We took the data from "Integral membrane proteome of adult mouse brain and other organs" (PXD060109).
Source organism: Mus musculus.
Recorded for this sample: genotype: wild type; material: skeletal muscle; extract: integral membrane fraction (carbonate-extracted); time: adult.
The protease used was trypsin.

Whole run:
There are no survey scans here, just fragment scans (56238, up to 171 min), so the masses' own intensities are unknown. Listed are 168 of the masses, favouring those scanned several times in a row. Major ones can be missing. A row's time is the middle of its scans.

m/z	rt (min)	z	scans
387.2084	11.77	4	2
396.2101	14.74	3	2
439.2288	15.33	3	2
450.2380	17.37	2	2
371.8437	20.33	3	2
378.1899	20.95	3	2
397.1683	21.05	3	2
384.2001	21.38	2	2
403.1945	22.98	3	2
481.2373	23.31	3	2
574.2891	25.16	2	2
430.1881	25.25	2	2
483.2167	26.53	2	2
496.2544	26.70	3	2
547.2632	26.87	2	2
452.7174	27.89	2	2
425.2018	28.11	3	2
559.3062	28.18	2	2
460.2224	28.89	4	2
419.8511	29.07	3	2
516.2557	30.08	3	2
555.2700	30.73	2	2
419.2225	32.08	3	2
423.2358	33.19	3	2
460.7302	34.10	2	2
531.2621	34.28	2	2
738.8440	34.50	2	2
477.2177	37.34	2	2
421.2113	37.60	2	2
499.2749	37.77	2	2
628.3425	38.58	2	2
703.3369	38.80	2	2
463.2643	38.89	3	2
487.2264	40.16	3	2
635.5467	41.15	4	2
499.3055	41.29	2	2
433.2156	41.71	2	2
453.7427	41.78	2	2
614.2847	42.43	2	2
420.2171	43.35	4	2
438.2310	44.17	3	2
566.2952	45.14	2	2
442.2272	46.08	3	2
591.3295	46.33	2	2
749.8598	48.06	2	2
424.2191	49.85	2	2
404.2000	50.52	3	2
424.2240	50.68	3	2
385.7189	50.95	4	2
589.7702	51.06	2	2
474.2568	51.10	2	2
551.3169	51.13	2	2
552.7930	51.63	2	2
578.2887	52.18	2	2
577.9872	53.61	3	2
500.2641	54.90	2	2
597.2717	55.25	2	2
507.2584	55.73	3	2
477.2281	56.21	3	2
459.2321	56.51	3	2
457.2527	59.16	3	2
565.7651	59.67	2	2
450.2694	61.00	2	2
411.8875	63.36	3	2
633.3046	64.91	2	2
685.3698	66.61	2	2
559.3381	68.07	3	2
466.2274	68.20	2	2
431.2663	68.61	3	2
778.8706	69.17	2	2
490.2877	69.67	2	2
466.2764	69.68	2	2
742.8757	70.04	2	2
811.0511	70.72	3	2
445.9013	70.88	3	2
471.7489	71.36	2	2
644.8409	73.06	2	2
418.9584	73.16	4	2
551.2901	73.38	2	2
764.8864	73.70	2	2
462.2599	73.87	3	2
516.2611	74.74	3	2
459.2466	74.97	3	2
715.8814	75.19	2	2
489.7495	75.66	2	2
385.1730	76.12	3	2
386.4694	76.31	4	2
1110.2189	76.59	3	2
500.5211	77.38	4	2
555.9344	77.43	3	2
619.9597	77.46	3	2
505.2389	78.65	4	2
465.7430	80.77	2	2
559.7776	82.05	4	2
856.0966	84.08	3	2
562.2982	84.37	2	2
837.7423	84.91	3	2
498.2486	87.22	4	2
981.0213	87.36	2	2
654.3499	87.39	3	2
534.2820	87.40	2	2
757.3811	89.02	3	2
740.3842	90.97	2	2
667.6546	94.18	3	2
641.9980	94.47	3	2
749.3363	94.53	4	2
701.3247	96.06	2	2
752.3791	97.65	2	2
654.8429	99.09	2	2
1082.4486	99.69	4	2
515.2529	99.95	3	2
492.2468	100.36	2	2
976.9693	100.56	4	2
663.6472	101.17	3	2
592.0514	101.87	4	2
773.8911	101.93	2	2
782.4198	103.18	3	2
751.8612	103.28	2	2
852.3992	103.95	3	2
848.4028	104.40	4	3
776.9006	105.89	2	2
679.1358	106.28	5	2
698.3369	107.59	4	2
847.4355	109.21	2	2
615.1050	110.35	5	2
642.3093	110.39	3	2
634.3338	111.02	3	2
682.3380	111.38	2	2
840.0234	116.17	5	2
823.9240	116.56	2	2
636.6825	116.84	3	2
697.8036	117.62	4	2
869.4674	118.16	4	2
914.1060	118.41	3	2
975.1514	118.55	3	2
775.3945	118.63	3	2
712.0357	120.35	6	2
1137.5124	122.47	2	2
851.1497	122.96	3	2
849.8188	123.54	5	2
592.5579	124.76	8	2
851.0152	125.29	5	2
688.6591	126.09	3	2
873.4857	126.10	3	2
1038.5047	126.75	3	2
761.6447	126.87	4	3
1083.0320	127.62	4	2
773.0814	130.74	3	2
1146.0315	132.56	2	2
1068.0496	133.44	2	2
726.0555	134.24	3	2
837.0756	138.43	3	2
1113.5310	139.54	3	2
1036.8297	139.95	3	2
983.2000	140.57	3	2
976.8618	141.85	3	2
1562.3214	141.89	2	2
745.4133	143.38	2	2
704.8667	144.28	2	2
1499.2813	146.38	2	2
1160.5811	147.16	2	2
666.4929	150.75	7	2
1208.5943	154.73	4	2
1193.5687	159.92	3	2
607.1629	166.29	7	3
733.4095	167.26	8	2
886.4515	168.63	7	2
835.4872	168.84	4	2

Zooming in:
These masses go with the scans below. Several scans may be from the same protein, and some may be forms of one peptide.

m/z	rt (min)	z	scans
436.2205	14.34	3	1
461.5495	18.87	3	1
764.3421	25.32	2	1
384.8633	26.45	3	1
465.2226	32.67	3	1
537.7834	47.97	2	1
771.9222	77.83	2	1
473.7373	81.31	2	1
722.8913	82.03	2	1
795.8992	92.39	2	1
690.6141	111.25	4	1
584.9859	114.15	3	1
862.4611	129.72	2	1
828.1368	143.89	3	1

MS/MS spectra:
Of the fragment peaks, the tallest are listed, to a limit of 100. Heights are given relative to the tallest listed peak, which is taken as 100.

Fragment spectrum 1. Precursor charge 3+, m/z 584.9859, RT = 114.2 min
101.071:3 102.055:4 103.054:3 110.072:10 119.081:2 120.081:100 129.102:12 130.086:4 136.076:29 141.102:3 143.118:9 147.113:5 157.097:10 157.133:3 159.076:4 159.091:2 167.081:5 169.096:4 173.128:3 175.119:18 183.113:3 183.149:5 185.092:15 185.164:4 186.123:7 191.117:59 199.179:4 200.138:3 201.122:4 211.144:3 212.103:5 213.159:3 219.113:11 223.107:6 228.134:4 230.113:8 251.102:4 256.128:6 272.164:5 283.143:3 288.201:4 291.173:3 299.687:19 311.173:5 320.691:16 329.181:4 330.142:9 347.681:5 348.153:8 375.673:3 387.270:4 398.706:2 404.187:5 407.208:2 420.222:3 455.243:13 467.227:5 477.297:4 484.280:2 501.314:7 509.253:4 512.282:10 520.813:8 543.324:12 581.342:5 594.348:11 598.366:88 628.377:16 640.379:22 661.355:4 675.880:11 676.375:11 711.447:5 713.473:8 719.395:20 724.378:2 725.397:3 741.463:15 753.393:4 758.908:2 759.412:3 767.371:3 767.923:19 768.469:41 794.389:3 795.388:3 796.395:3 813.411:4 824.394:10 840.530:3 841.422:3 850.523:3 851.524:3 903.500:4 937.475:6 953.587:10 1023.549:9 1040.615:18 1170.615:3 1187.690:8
Possible sequences:
#1 AFPSYFSK[Carbamidomethyl]GIPNVLR | strong, 90%
From: Cytochrome b-c1 complex subunit 8 (Uqcrq, Q9CQ69)
Marked peaks: 175.119 = y1+, 288.201 = y2+, 387.270 = y3+, 501.314 = y4+, 598.366 = y5+, 299.687 = y5++, 711.447 = y6+, 768.469 = y7+, 953.587 = y8+, 477.297 = y8++, 1040.615 = y9+, 520.813 = y9++, 1187.690 = y10+, 594.348 = y10++, 675.880 = y11++, 719.395 = y12++, 767.923 = y13++, 512.282 = y13+++, 219.113 = b2+, 581.342 = y5-NH3+, 291.173 = y5-NH3++, 758.908 = y13-H2O++, 759.412 = y13-NH3++, 724.378 = b13-H2O++, 191.117 = a2+, 157.097 = int PS-CO, 167.081 = int PS-H2O, 183.149 = int IP-CO, 185.092 = int PS, 185.164 = int VL-CO, 211.144 = int IP, 212.103 = int PN, 213.159 = int VL, 223.107 = int SY-CO, 251.102 = int SY, 311.173 = int PNV, 330.142 = int PSY-H2O, 348.153 = int PSY, 420.222 = int FSK[Carbamidomethyl], 767.371 = int PSYFSK[Carbamidomethyl], 120.081 = imm F, 136.076 = imm Y

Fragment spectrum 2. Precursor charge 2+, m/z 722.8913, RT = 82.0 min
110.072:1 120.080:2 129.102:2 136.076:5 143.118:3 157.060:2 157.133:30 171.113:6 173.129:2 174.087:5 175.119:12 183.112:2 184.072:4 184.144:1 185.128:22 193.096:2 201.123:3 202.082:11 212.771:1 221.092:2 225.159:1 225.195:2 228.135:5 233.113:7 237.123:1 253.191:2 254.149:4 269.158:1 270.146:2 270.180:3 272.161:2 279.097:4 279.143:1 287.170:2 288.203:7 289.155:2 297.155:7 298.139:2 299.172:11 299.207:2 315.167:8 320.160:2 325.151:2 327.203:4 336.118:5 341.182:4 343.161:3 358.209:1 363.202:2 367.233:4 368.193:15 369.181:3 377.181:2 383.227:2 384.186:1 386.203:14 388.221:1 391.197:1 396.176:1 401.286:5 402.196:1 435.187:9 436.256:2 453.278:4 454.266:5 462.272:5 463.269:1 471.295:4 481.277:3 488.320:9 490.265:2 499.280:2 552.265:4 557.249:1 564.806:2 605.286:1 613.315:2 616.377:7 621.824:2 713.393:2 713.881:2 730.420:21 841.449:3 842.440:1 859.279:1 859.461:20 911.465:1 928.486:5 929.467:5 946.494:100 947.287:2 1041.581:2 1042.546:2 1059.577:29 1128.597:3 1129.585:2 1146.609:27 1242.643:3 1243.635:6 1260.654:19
Possible sequences: not identified

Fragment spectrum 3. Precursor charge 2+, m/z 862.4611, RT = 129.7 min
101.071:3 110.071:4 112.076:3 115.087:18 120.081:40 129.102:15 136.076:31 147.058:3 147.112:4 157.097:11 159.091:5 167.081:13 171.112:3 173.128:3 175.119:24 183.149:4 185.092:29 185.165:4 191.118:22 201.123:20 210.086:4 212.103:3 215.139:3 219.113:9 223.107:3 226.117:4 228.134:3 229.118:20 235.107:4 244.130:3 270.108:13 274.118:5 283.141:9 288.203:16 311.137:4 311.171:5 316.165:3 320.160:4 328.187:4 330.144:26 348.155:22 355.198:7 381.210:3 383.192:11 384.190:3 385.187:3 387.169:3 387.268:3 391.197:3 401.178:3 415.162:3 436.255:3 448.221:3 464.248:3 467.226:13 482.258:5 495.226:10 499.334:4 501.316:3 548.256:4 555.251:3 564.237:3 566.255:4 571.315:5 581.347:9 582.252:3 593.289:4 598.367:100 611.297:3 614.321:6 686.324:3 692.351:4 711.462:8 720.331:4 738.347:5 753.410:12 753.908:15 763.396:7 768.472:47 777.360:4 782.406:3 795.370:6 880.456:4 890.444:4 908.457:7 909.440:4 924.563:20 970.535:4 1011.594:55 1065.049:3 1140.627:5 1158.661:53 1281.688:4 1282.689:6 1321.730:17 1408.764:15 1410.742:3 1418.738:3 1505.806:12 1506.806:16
Against scan 1, the neutral mass is about 29.03 Da lighter. The peaks in common include scan 1's b2+, y1+, y2+, y3+, y4+, y5+ and y7+. Shifted by that mass, divided by the ion's charge: scan 1's y8+ to 924.563, y9+ to 1011.594, y10+ to 1158.661, y13++ to 753.410.
Possible sequences:
#1 AFPSYFSK[Formyl]GIPNVLR | strong, 90%
From: Cytochrome b-c1 complex subunit 8 (Uqcrq, Q9CQ69)
Marked peaks: 175.119 = y1+, 288.203 = y2+, 387.268 = y3+, 501.316 = y4+, 598.367 = y5+, 768.472 = y7+, 924.563 = y8+, 1011.594 = y9+, 1158.661 = y10+, 1321.730 = y11+, 1408.764 = y12+, 1505.806 = y13+, 753.410 = y13++, 219.113 = b2+, 316.165 = b3+, 566.255 = b5+, 581.347 = y5-NH3+, 571.315 = y10-NH3++, 385.187 = b4-H2O+, 548.256 = b5-H2O+, 191.118 = a2+, 157.097 = int PS-CO, 167.081 = int PS-H2O, 171.112 = int GI, 185.092 = int PS, 212.103 = int PN, 226.117 = int SK[Formyl]-H2O, 235.107 = int FS, 244.130 = int SK[Formyl], 311.137 = int YF, 311.171 = int PNV, 330.144 = int PSY-H2O, 348.155 = int PSY, 391.197 = int FSK[Formyl], 448.221 = int FSK[Formyl]G, 495.226 = int FPSY, 582.252 = int PSYFS, 738.347 = int PSYFSK[Formyl], 120.081 = imm F, 136.076 = imm Y, 753.908 = y13++ isotope, 1506.806 = y13+ isotope

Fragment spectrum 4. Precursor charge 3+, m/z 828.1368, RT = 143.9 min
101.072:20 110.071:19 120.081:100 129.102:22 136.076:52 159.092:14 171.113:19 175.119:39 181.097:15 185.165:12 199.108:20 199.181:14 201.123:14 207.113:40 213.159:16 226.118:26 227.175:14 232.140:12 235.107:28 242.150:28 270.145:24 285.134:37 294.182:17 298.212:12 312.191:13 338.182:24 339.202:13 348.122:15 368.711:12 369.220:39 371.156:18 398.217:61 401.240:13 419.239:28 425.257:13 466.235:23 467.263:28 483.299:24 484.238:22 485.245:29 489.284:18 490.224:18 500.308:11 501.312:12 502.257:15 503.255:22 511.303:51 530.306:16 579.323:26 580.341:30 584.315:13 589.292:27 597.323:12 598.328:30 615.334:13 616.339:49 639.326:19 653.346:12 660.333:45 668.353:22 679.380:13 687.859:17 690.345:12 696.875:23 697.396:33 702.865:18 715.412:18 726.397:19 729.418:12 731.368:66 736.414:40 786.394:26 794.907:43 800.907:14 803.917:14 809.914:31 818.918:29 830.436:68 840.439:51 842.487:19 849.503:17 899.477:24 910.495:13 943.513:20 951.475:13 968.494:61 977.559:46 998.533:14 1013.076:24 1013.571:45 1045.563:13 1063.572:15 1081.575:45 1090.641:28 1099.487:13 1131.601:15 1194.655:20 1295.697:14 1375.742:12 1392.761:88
Possible sequences:
#1 FHLIPQLQLPTLLQNFLQYR | very strong, 99%
From: Ankyrin repeat and SOCS box protein 5 (Asb5, Q9D1A4)
Marked peaks: 175.119 = y1+, 338.182 = y2+, 466.235 = y3+, 579.323 = y4+, 726.397 = y5+, 840.439 = y6+, 968.494 = y7+, 1081.575 = y8+, 1194.655 = y9+, 1295.697 = y10+, 1392.761 = y11+, 696.875 = y11++, 285.134 = b2+, 398.217 = b3+, 511.303 = b4+, 736.414 = b6+, 368.711 = b6++, 849.503 = b7+, 425.257 = b7++, 977.559 = b8+, 489.284 = b8++, 1090.641 = b9+, 951.475 = y7-NH3+, 1375.742 = y11-NH3+, 294.182 = int LPT-H2O, 312.191 = int LPT, 339.202 = int IPQ, 467.263 = int PQLQ, 580.341 = int PQLQL, 101.072 = imm Q, 110.071 = imm H, 120.081 = imm F, 136.076 = imm Y

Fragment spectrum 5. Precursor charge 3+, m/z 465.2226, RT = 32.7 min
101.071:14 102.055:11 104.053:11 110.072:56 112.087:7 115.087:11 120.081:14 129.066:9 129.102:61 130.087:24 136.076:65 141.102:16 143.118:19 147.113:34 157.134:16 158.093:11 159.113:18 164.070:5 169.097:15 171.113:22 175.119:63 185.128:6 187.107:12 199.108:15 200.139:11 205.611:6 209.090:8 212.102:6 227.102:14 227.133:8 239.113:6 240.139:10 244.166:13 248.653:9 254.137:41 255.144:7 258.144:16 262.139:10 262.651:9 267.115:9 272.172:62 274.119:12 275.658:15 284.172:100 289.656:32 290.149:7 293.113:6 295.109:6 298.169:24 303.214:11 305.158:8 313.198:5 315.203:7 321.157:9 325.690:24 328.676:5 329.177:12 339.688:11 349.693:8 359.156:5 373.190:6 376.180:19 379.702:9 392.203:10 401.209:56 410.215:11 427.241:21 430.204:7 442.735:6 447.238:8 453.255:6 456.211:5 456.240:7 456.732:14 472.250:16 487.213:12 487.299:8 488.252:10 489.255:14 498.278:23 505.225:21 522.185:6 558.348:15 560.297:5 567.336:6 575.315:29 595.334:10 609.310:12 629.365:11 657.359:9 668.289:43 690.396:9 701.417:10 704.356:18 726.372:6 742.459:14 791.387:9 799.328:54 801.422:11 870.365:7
Possible sequences:
#1 [Formyl]-RKNPAMYENDK | weak, 55%
#2 RK[Formyl]NPAMYENDK | very weak, 30%
The doubt is over which residue is modified.
From: Cytochrome b-c1 complex subunit 8 (Uqcrq, Q9CQ69)
Marked peaks (first sequence): 147.113 = y1+, 262.139 = y2+, 376.180 = y3+, 505.225 = y4+, 668.289 = y5+, 799.328 = y6+, 870.365 = y7+, 313.198 = b2+, 427.241 = b3+, 262.651 = b4++, 595.334 = b5+, 298.169 = b5++, 726.372 = b6+, 129.102 = y1-H2O+, 130.087 = y1-NH3+, 359.156 = y3-NH3+, 487.213 = y4-H2O+, 410.215 = b3-NH3+, 205.611 = b3-NH3++, 254.137 = b4-NH3++, 289.656 = b5-NH3++, 567.336 = a5+, 522.185 = int YEND, 102.055 = imm E, 104.053 = imm M, 112.087 = imm R-NH3, 136.076 = imm Y

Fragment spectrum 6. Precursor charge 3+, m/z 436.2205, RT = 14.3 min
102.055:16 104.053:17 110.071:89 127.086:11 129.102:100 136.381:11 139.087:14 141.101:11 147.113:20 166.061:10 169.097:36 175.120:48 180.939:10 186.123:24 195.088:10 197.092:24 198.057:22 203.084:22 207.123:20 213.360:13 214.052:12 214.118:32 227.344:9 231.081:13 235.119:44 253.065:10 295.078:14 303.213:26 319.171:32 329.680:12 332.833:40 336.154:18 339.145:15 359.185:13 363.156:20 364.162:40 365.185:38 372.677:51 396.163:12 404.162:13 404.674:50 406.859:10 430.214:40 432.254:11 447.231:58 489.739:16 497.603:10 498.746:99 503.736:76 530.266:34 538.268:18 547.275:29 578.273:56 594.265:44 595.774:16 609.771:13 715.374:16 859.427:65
Possible sequences:
#1 VNPHGSGPEEKR | very strong, 99%
From: Glypican-1 (Gpc1, Q9QZF2)
Marked peaks: 175.120 = y1+, 303.213 = y2+, 432.254 = y3+, 329.680 = y5++, 715.374 = y6+, 859.427 = y8+, 430.214 = y8++, 498.746 = y9++, 332.833 = y9+++, 547.275 = y10++, 365.185 = y10+++, 214.118 = b2+, 489.739 = y9-H2O++, 538.268 = y10-H2O++, 595.774 = y11-NH3++, 197.092 = b2-NH3+, 186.123 = a2+, 102.055 = imm E, 110.071 = imm H

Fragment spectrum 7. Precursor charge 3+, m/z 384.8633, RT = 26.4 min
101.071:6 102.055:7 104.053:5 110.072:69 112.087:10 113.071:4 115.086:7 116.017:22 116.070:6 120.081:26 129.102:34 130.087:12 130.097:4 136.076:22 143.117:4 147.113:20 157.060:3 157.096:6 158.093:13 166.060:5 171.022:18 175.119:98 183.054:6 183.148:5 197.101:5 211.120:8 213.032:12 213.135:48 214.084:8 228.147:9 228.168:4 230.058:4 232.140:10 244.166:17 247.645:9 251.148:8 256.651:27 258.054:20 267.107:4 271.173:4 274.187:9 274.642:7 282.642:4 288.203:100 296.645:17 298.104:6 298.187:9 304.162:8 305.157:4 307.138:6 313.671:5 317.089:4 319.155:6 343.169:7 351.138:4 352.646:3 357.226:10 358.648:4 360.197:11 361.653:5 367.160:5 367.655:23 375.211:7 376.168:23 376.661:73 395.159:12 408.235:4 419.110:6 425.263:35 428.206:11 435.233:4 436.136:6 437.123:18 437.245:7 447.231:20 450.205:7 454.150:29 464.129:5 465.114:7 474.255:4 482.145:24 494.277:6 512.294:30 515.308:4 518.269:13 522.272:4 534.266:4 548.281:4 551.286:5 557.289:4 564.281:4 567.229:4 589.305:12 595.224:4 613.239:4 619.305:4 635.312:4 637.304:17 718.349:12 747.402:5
Possible sequences:
#1 SPLHEAASQGR | very strong, 99%
From: Ankyrin repeat and SOCS box protein 5 (Asb5, Q9D1A4)
Marked peaks: 175.119 = y1+, 232.140 = y2+, 360.197 = y3+, 447.231 = y4+, 518.269 = y5+, 589.305 = y6+, 718.349 = y7+, 428.206 = y8++, 435.233 = b4+, 564.281 = b5+, 282.642 = b5++, 635.312 = b6+, 158.093 = y1-NH3+, 343.169 = y3-NH3+, 157.096 = a2+, 548.281 = int PLHEA, 101.071 = imm Q, 102.055 = imm E, 110.072 = imm H, 112.087 = imm R-NH3

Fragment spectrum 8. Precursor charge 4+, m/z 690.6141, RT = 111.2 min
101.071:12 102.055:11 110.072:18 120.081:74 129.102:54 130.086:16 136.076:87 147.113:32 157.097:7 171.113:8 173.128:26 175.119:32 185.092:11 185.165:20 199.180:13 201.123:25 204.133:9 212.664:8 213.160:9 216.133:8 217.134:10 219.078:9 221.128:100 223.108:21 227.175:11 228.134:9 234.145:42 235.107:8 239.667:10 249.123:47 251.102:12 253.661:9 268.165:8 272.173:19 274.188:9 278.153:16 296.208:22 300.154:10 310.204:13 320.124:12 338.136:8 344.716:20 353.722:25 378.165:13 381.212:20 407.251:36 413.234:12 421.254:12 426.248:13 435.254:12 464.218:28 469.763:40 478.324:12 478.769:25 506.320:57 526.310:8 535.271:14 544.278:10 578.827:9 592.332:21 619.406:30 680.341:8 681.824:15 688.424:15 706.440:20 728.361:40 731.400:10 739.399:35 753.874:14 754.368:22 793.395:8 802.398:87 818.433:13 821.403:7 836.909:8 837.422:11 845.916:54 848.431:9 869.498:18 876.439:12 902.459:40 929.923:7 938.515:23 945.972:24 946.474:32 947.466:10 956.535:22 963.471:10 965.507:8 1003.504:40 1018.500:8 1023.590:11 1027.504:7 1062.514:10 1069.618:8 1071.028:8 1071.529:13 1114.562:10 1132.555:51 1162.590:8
Possible sequences:
#1 IRHVISYSLSPFEQRAFPSYFSK | very strong, 99%
From: Cytochrome b-c1 complex subunit 8 (Uqcrq, Q9CQ69)
Marked peaks: 147.113 = y1+, 234.145 = y2+, 381.212 = y3+, 544.278 = y4+, 728.361 = y6+, 946.474 = y8+, 680.341 = y11++, 753.874 = y12++, 802.398 = y13++, 535.271 = y13+++, 845.916 = y14++, 902.459 = y15++, 945.972 = y16++, 1027.504 = y17++, 1071.028 = y18++, 407.251 = b3+, 506.320 = b4+, 253.661 = b4++, 619.406 = b5+, 310.204 = b5++, 706.440 = b6+, 353.722 = b6++, 869.498 = b7+, 435.254 = b7++, 956.535 = b8+, 478.769 = b8++, 1069.618 = b9+, 578.827 = b10++, 739.399 = b19+++, 129.102 = y1-H2O+, 130.086 = y1-NH3+, 216.133 = y2-H2O+, 793.395 = y13-H2O++, 836.909 = y14-H2O++, 1018.500 = y17-H2O++, 1062.514 = y18-NH3++, 688.424 = b6-H2O+, 344.716 = b6-H2O++, 426.248 = b7-H2O++, 938.515 = b8-H2O+, 469.763 = b8-H2O++, 526.310 = b9-H2O++, 478.324 = a4+, 157.097 = int SP-CO, 173.128 = int IS-CO, 185.092 = int SP, 185.165 = int VI-CO, 201.123 = int IS, 213.160 = int VI, 223.108 = int SY-CO, 235.107 = int FS, 251.102 = int SY, 320.124 = int SYS-H2O, 338.136 = int SYS, 101.071 = imm Q, 102.055 = imm E, 110.072 = imm H, 120.081 = imm F, 136.076 = imm Y, 1071.529 = y18++ isotope

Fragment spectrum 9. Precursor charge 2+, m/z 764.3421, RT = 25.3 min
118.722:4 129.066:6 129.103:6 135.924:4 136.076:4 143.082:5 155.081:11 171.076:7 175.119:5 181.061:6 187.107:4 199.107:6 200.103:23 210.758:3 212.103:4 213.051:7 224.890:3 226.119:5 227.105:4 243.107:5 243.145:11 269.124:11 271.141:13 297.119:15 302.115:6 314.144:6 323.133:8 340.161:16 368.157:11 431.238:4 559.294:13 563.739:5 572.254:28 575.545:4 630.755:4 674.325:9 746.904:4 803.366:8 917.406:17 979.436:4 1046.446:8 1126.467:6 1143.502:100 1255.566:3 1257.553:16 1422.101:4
Possible sequences:
#1 GAAANPENEDQQQR | very strong, 99%
From: Talin-2 (Tln2, Q71LX4)
Marked peaks: 175.119 = y1+, 431.238 = y3+, 559.294 = y4+, 674.325 = y5+, 803.366 = y6+, 917.406 = y7+, 1046.446 = y8+, 1143.502 = y9+, 572.254 = y9++, 1257.553 = y10+, 129.066 = b2+, 200.103 = b3+, 271.141 = b4+, 1126.467 = y9-NH3+, 563.739 = y9-NH3++, 368.157 = b5-NH3+, 243.145 = a4+, 143.082 = int AA, 199.107 = int PE-CO, 212.103 = int NP, 227.105 = int PE

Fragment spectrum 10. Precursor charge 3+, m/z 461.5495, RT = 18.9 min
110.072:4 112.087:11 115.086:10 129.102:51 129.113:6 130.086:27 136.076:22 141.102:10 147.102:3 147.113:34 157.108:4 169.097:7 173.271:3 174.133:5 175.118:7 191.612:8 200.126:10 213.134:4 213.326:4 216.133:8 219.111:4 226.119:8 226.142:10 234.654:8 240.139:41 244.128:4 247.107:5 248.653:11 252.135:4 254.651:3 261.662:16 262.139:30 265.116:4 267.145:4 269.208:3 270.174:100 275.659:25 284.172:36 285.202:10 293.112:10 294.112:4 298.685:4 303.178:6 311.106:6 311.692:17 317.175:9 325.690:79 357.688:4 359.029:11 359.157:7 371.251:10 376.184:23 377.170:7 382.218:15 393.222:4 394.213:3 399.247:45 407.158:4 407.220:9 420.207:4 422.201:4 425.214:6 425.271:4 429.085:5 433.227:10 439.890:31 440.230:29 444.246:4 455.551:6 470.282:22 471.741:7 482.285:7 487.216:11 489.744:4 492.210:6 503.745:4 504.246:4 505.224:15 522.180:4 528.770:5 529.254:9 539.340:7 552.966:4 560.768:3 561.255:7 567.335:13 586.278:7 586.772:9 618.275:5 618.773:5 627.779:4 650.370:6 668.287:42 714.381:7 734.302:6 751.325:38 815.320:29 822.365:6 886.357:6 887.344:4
Possible sequences:
#1 RKNPAM[Oxidation]YENDK as its M+1 isotope | strong, 90%
From: Cytochrome b-c1 complex subunit 8 (Uqcrq, Q9CQ69)
Marked peaks: 147.113 = y1+, 262.139 = y2+, 376.184 = y3+, 505.224 = y4+, 668.287 = y5+, 815.320 = y6+, 886.357 = y7+, 492.210 = y8++, 285.202 = b2+, 399.247 = b3+, 200.126 = b3++, 248.653 = b4++, 567.335 = b5+, 284.172 = b5++, 714.381 = b6+, 357.688 = b6++, 503.745 = b8++, 560.768 = b9++, 618.275 = b10++, 129.102 = y1-H2O+, 130.086 = y1-NH3+, 244.128 = y2-H2O+, 359.157 = y3-NH3+, 487.216 = y4-H2O+, 751.325 = y6-CH4SO+, 822.365 = y7-CH4SO+, 382.218 = b3-NH3+, 191.612 = b3-NH3++, 240.139 = b4-NH3++, 275.659 = b5-NH3++, 650.370 = b6-CH4SO+, 129.113 = a1+, 371.251 = a3+, 539.340 = a5+, 439.890 = p-CH4SO+++, 455.551 = p-NH3+++, 141.102 = int PA-CO, 169.097 = int PA, 265.116 = int YE-CO, 293.112 = int YE, 311.106 = int M[Oxidation]Y, 407.158 = int YEN, 522.180 = int YEND, 112.087 = imm R-NH3, 136.076 = imm Y, 504.246 = b8++ isotope, 618.773 = b10++ isotope

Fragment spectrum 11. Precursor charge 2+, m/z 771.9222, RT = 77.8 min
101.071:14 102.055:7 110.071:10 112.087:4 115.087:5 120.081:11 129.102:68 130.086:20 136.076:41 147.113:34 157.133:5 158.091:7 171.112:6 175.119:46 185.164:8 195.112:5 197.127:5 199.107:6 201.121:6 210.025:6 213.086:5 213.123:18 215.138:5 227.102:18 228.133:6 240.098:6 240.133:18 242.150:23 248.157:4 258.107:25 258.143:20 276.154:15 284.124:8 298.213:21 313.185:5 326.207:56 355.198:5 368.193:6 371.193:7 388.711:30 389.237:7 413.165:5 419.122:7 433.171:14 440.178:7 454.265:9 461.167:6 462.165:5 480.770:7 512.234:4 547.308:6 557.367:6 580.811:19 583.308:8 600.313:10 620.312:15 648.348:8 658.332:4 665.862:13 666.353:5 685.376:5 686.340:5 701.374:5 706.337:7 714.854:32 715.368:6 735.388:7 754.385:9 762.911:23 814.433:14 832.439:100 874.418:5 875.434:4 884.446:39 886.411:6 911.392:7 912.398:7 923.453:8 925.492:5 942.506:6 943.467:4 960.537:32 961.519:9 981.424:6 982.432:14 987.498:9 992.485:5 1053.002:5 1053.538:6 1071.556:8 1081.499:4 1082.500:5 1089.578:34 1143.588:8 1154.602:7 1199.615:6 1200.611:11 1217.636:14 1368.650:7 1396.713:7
Possible sequences:
#1 [Formyl]-LALQEKPSTGTLEK | strong, 90%
From: Glypican-1 (Gpc1, Q9QZF2)
Marked peaks: 147.113 = y1+, 276.154 = y2+, 389.237 = y3+, 547.308 = y5+, 648.348 = y6+, 735.388 = y7+, 368.193 = y7++, 832.439 = y8+, 960.537 = y9+, 480.770 = y9++, 1089.578 = y10+, 1217.636 = y11+, 665.862 = y12++, 701.374 = y13++, 213.123 = b2+, 326.207 = b3+, 454.265 = b4+, 583.308 = b5+, 1154.602 = b11+, 1396.713 = b13+, 129.102 = y1-H2O+, 130.086 = y1-NH3+, 258.143 = y2-H2O+, 814.433 = y8-H2O+, 1071.556 = y10-H2O+, 1199.615 = y11-H2O+, 1200.611 = y11-NH3+, 600.313 = y11-H2O++, 195.112 = b2-H2O+, 298.213 = a3+, 762.911 = p-H2O++, 197.127 = int TL-H2O, 215.138 = int TL, 240.098 = int QE-H2O, 242.150 = int LQ, 258.107 = int QE, 313.185 = int ALQ, 355.198 = int EKP, 371.193 = int LQE, 101.071 = imm Q, 102.055 = imm E

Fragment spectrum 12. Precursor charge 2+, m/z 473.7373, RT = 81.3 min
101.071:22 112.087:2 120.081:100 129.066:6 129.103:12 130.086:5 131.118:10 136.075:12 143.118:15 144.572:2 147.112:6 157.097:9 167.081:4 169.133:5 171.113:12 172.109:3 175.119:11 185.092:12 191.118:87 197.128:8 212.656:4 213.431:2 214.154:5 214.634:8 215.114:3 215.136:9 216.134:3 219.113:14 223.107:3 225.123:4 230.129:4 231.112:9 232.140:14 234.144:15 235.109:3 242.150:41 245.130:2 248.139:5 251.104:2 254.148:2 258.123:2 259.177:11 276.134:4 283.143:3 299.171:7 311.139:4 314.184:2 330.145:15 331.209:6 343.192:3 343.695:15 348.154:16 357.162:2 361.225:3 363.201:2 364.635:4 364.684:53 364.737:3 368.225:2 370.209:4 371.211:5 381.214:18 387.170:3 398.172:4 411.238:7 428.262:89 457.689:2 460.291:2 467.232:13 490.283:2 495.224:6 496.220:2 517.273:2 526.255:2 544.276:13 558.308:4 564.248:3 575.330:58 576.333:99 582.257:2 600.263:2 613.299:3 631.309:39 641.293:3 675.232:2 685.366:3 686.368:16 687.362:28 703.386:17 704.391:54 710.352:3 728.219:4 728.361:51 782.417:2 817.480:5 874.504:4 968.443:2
Against scan 1, this peptide measures about 806.48 Da lighter. Recurring here: that scan's b2+. Shifted by that mass, divided by the ion's charge: that scan's y8+ to 147.112 (y1+ here), y9+ to 234.144 (y2+ here), y10+ to 381.214 (y3+ here), y13++ to 364.684 (y6++ here).
Possible sequences:
#1 AFPSYFSK | very strong, 99%
From: Cytochrome b-c1 complex subunit 8 (Uqcrq, Q9CQ69)
Marked peaks: 147.112 = y1+, 234.144 = y2+, 381.214 = y3+, 544.276 = y4+, 631.309 = y5+, 728.361 = y6+, 364.684 = y6++, 219.113 = b2+, 129.103 = y1-H2O+, 130.086 = y1-NH3+, 216.134 = y2-H2O+, 363.201 = y3-H2O+, 613.299 = y5-H2O+, 710.352 = y6-H2O+, 191.118 = a2+, 330.145 = int PSY-H2O, 348.154 = int PSY, 398.172 = int SYF, 495.224 = int FPSY, 582.257 = int PSYFS, 120.081 = imm F, 136.075 = imm Y

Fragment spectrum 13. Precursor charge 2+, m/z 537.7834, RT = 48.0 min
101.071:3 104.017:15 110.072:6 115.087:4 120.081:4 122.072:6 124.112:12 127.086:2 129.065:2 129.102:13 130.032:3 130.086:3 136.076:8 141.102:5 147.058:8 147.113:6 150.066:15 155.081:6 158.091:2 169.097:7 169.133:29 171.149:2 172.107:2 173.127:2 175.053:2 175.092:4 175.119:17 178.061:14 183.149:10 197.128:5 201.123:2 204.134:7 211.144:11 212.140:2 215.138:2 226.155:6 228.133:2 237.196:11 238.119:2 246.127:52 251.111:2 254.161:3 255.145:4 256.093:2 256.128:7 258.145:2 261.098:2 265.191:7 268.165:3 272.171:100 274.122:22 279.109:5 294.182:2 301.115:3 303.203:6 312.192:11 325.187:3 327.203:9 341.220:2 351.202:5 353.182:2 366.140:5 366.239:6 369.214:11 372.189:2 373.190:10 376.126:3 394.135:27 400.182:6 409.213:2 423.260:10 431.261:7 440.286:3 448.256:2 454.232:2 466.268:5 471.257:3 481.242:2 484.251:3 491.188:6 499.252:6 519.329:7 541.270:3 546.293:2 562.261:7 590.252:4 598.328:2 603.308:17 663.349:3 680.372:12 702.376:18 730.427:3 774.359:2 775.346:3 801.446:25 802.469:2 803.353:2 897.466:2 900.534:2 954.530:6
Possible sequences:
#1 C[Carbamidomethyl]LVVGDGAVGK | weak, 50%
#2 C[Carbamidomethyl]VLVGDGAVGK | very weak, 25%
These differ by one swap of neighbours.
Marked peaks (first sequence): 147.113 = y1+, 204.134 = y2+, 303.203 = y3+, 431.261 = y5+, 546.293 = y6+, 603.308 = y7+, 702.376 = y8+, 801.446 = y9+, 274.122 = b2+, 373.190 = b3+, 129.102 = y1-H2O+, 130.086 = y1-NH3+, 246.127 = a2+, 228.133 = int GAV, 301.115 = int GDGA

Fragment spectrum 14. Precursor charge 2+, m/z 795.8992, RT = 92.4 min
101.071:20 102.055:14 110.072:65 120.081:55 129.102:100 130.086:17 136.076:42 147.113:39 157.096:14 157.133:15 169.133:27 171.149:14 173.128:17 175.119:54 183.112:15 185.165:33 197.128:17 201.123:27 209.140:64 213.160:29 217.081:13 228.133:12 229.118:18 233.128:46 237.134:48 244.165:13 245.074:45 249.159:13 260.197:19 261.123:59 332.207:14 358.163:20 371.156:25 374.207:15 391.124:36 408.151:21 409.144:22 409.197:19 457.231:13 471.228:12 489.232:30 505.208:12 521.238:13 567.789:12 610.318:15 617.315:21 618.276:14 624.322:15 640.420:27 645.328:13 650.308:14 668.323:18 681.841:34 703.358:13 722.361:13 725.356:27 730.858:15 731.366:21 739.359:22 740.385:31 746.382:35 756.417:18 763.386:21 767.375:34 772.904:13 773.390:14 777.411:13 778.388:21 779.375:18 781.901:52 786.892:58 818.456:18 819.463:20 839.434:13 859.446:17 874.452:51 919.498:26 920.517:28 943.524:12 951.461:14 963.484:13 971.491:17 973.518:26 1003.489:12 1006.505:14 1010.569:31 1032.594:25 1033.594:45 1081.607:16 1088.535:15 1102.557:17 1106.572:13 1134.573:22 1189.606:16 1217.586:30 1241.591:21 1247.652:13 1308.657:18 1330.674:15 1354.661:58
Possible sequences:
#1 HVIS[Formyl]YSLSPFEQR | very weak, 35%
From: Cytochrome b-c1 complex subunit 8 (Uqcrq, Q9CQ69), if the peptide is right
Marked peaks: 175.119 = y1+, 763.386 = y6+, 963.484 = y8+, 1241.591 = y10+, 1354.661 = y11+, 237.134 = b2+, 859.446 = y7-NH3+, 332.207 = b3-H2O+, 209.140 = a2+, 786.892 = p-H2O++, 101.071 = imm Q, 102.055 = imm E, 110.072 = imm H, 120.081 = imm F, 136.076 = imm Y

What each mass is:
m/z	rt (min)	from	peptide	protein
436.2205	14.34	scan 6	VNPHGSGPEEKR	Gpc1
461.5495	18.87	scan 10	RKNPAM[Oxidation]YENDK as its M+1 isotope	Uqcrq
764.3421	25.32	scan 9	GAAANPENEDQQQR	Tln2
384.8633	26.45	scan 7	SPLHEAASQGR	Asb5
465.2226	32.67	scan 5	[Formyl]-RKNPAMYENDK (site uncertain)	Uqcrq
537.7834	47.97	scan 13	C[Carbamidomethyl]LVVGDGAVGK (uncertain)	-
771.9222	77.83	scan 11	[Formyl]-LALQEKPSTGTLEK	Gpc1
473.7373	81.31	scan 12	AFPSYFSK	Uqcrq
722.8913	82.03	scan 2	unknown	-
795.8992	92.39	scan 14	HVIS[Formyl]YSLSPFEQR (only a guess)	Uqcrq, if the peptide is right
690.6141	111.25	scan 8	IRHVISYSLSPFEQRAFPSYFSK	Uqcrq
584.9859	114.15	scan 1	AFPSYFSK[Carbamidomethyl]GIPNVLR	Uqcrq
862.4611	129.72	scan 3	AFPSYFSK[Formyl]GIPNVLR	Uqcrq
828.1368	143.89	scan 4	FHLIPQLQLPTLLQNFLQYR	Asb5

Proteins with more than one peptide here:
- Scans 1, 3, 5, 8, 10 and 12: 4 peptides of Cytochrome b-c1 complex subunit 8 (Uqcrq, Q9CQ69). These scans cover residues 11-40 and 72-82 of its 82 residues. Scan 14 may belong here too.
- Scans 4 and 7: 2 peptides of Ankyrin repeat and SOCS box protein 5 (Asb5, Q9D1A4). These scans cover residues 72-82 and 310-329 of its 329 residues.
- Scans 6 and 11: 2 peptides of Glypican-1 (Gpc1, Q9QZF2). These scans cover residues 347-358 and 363-376 of its 557 residues.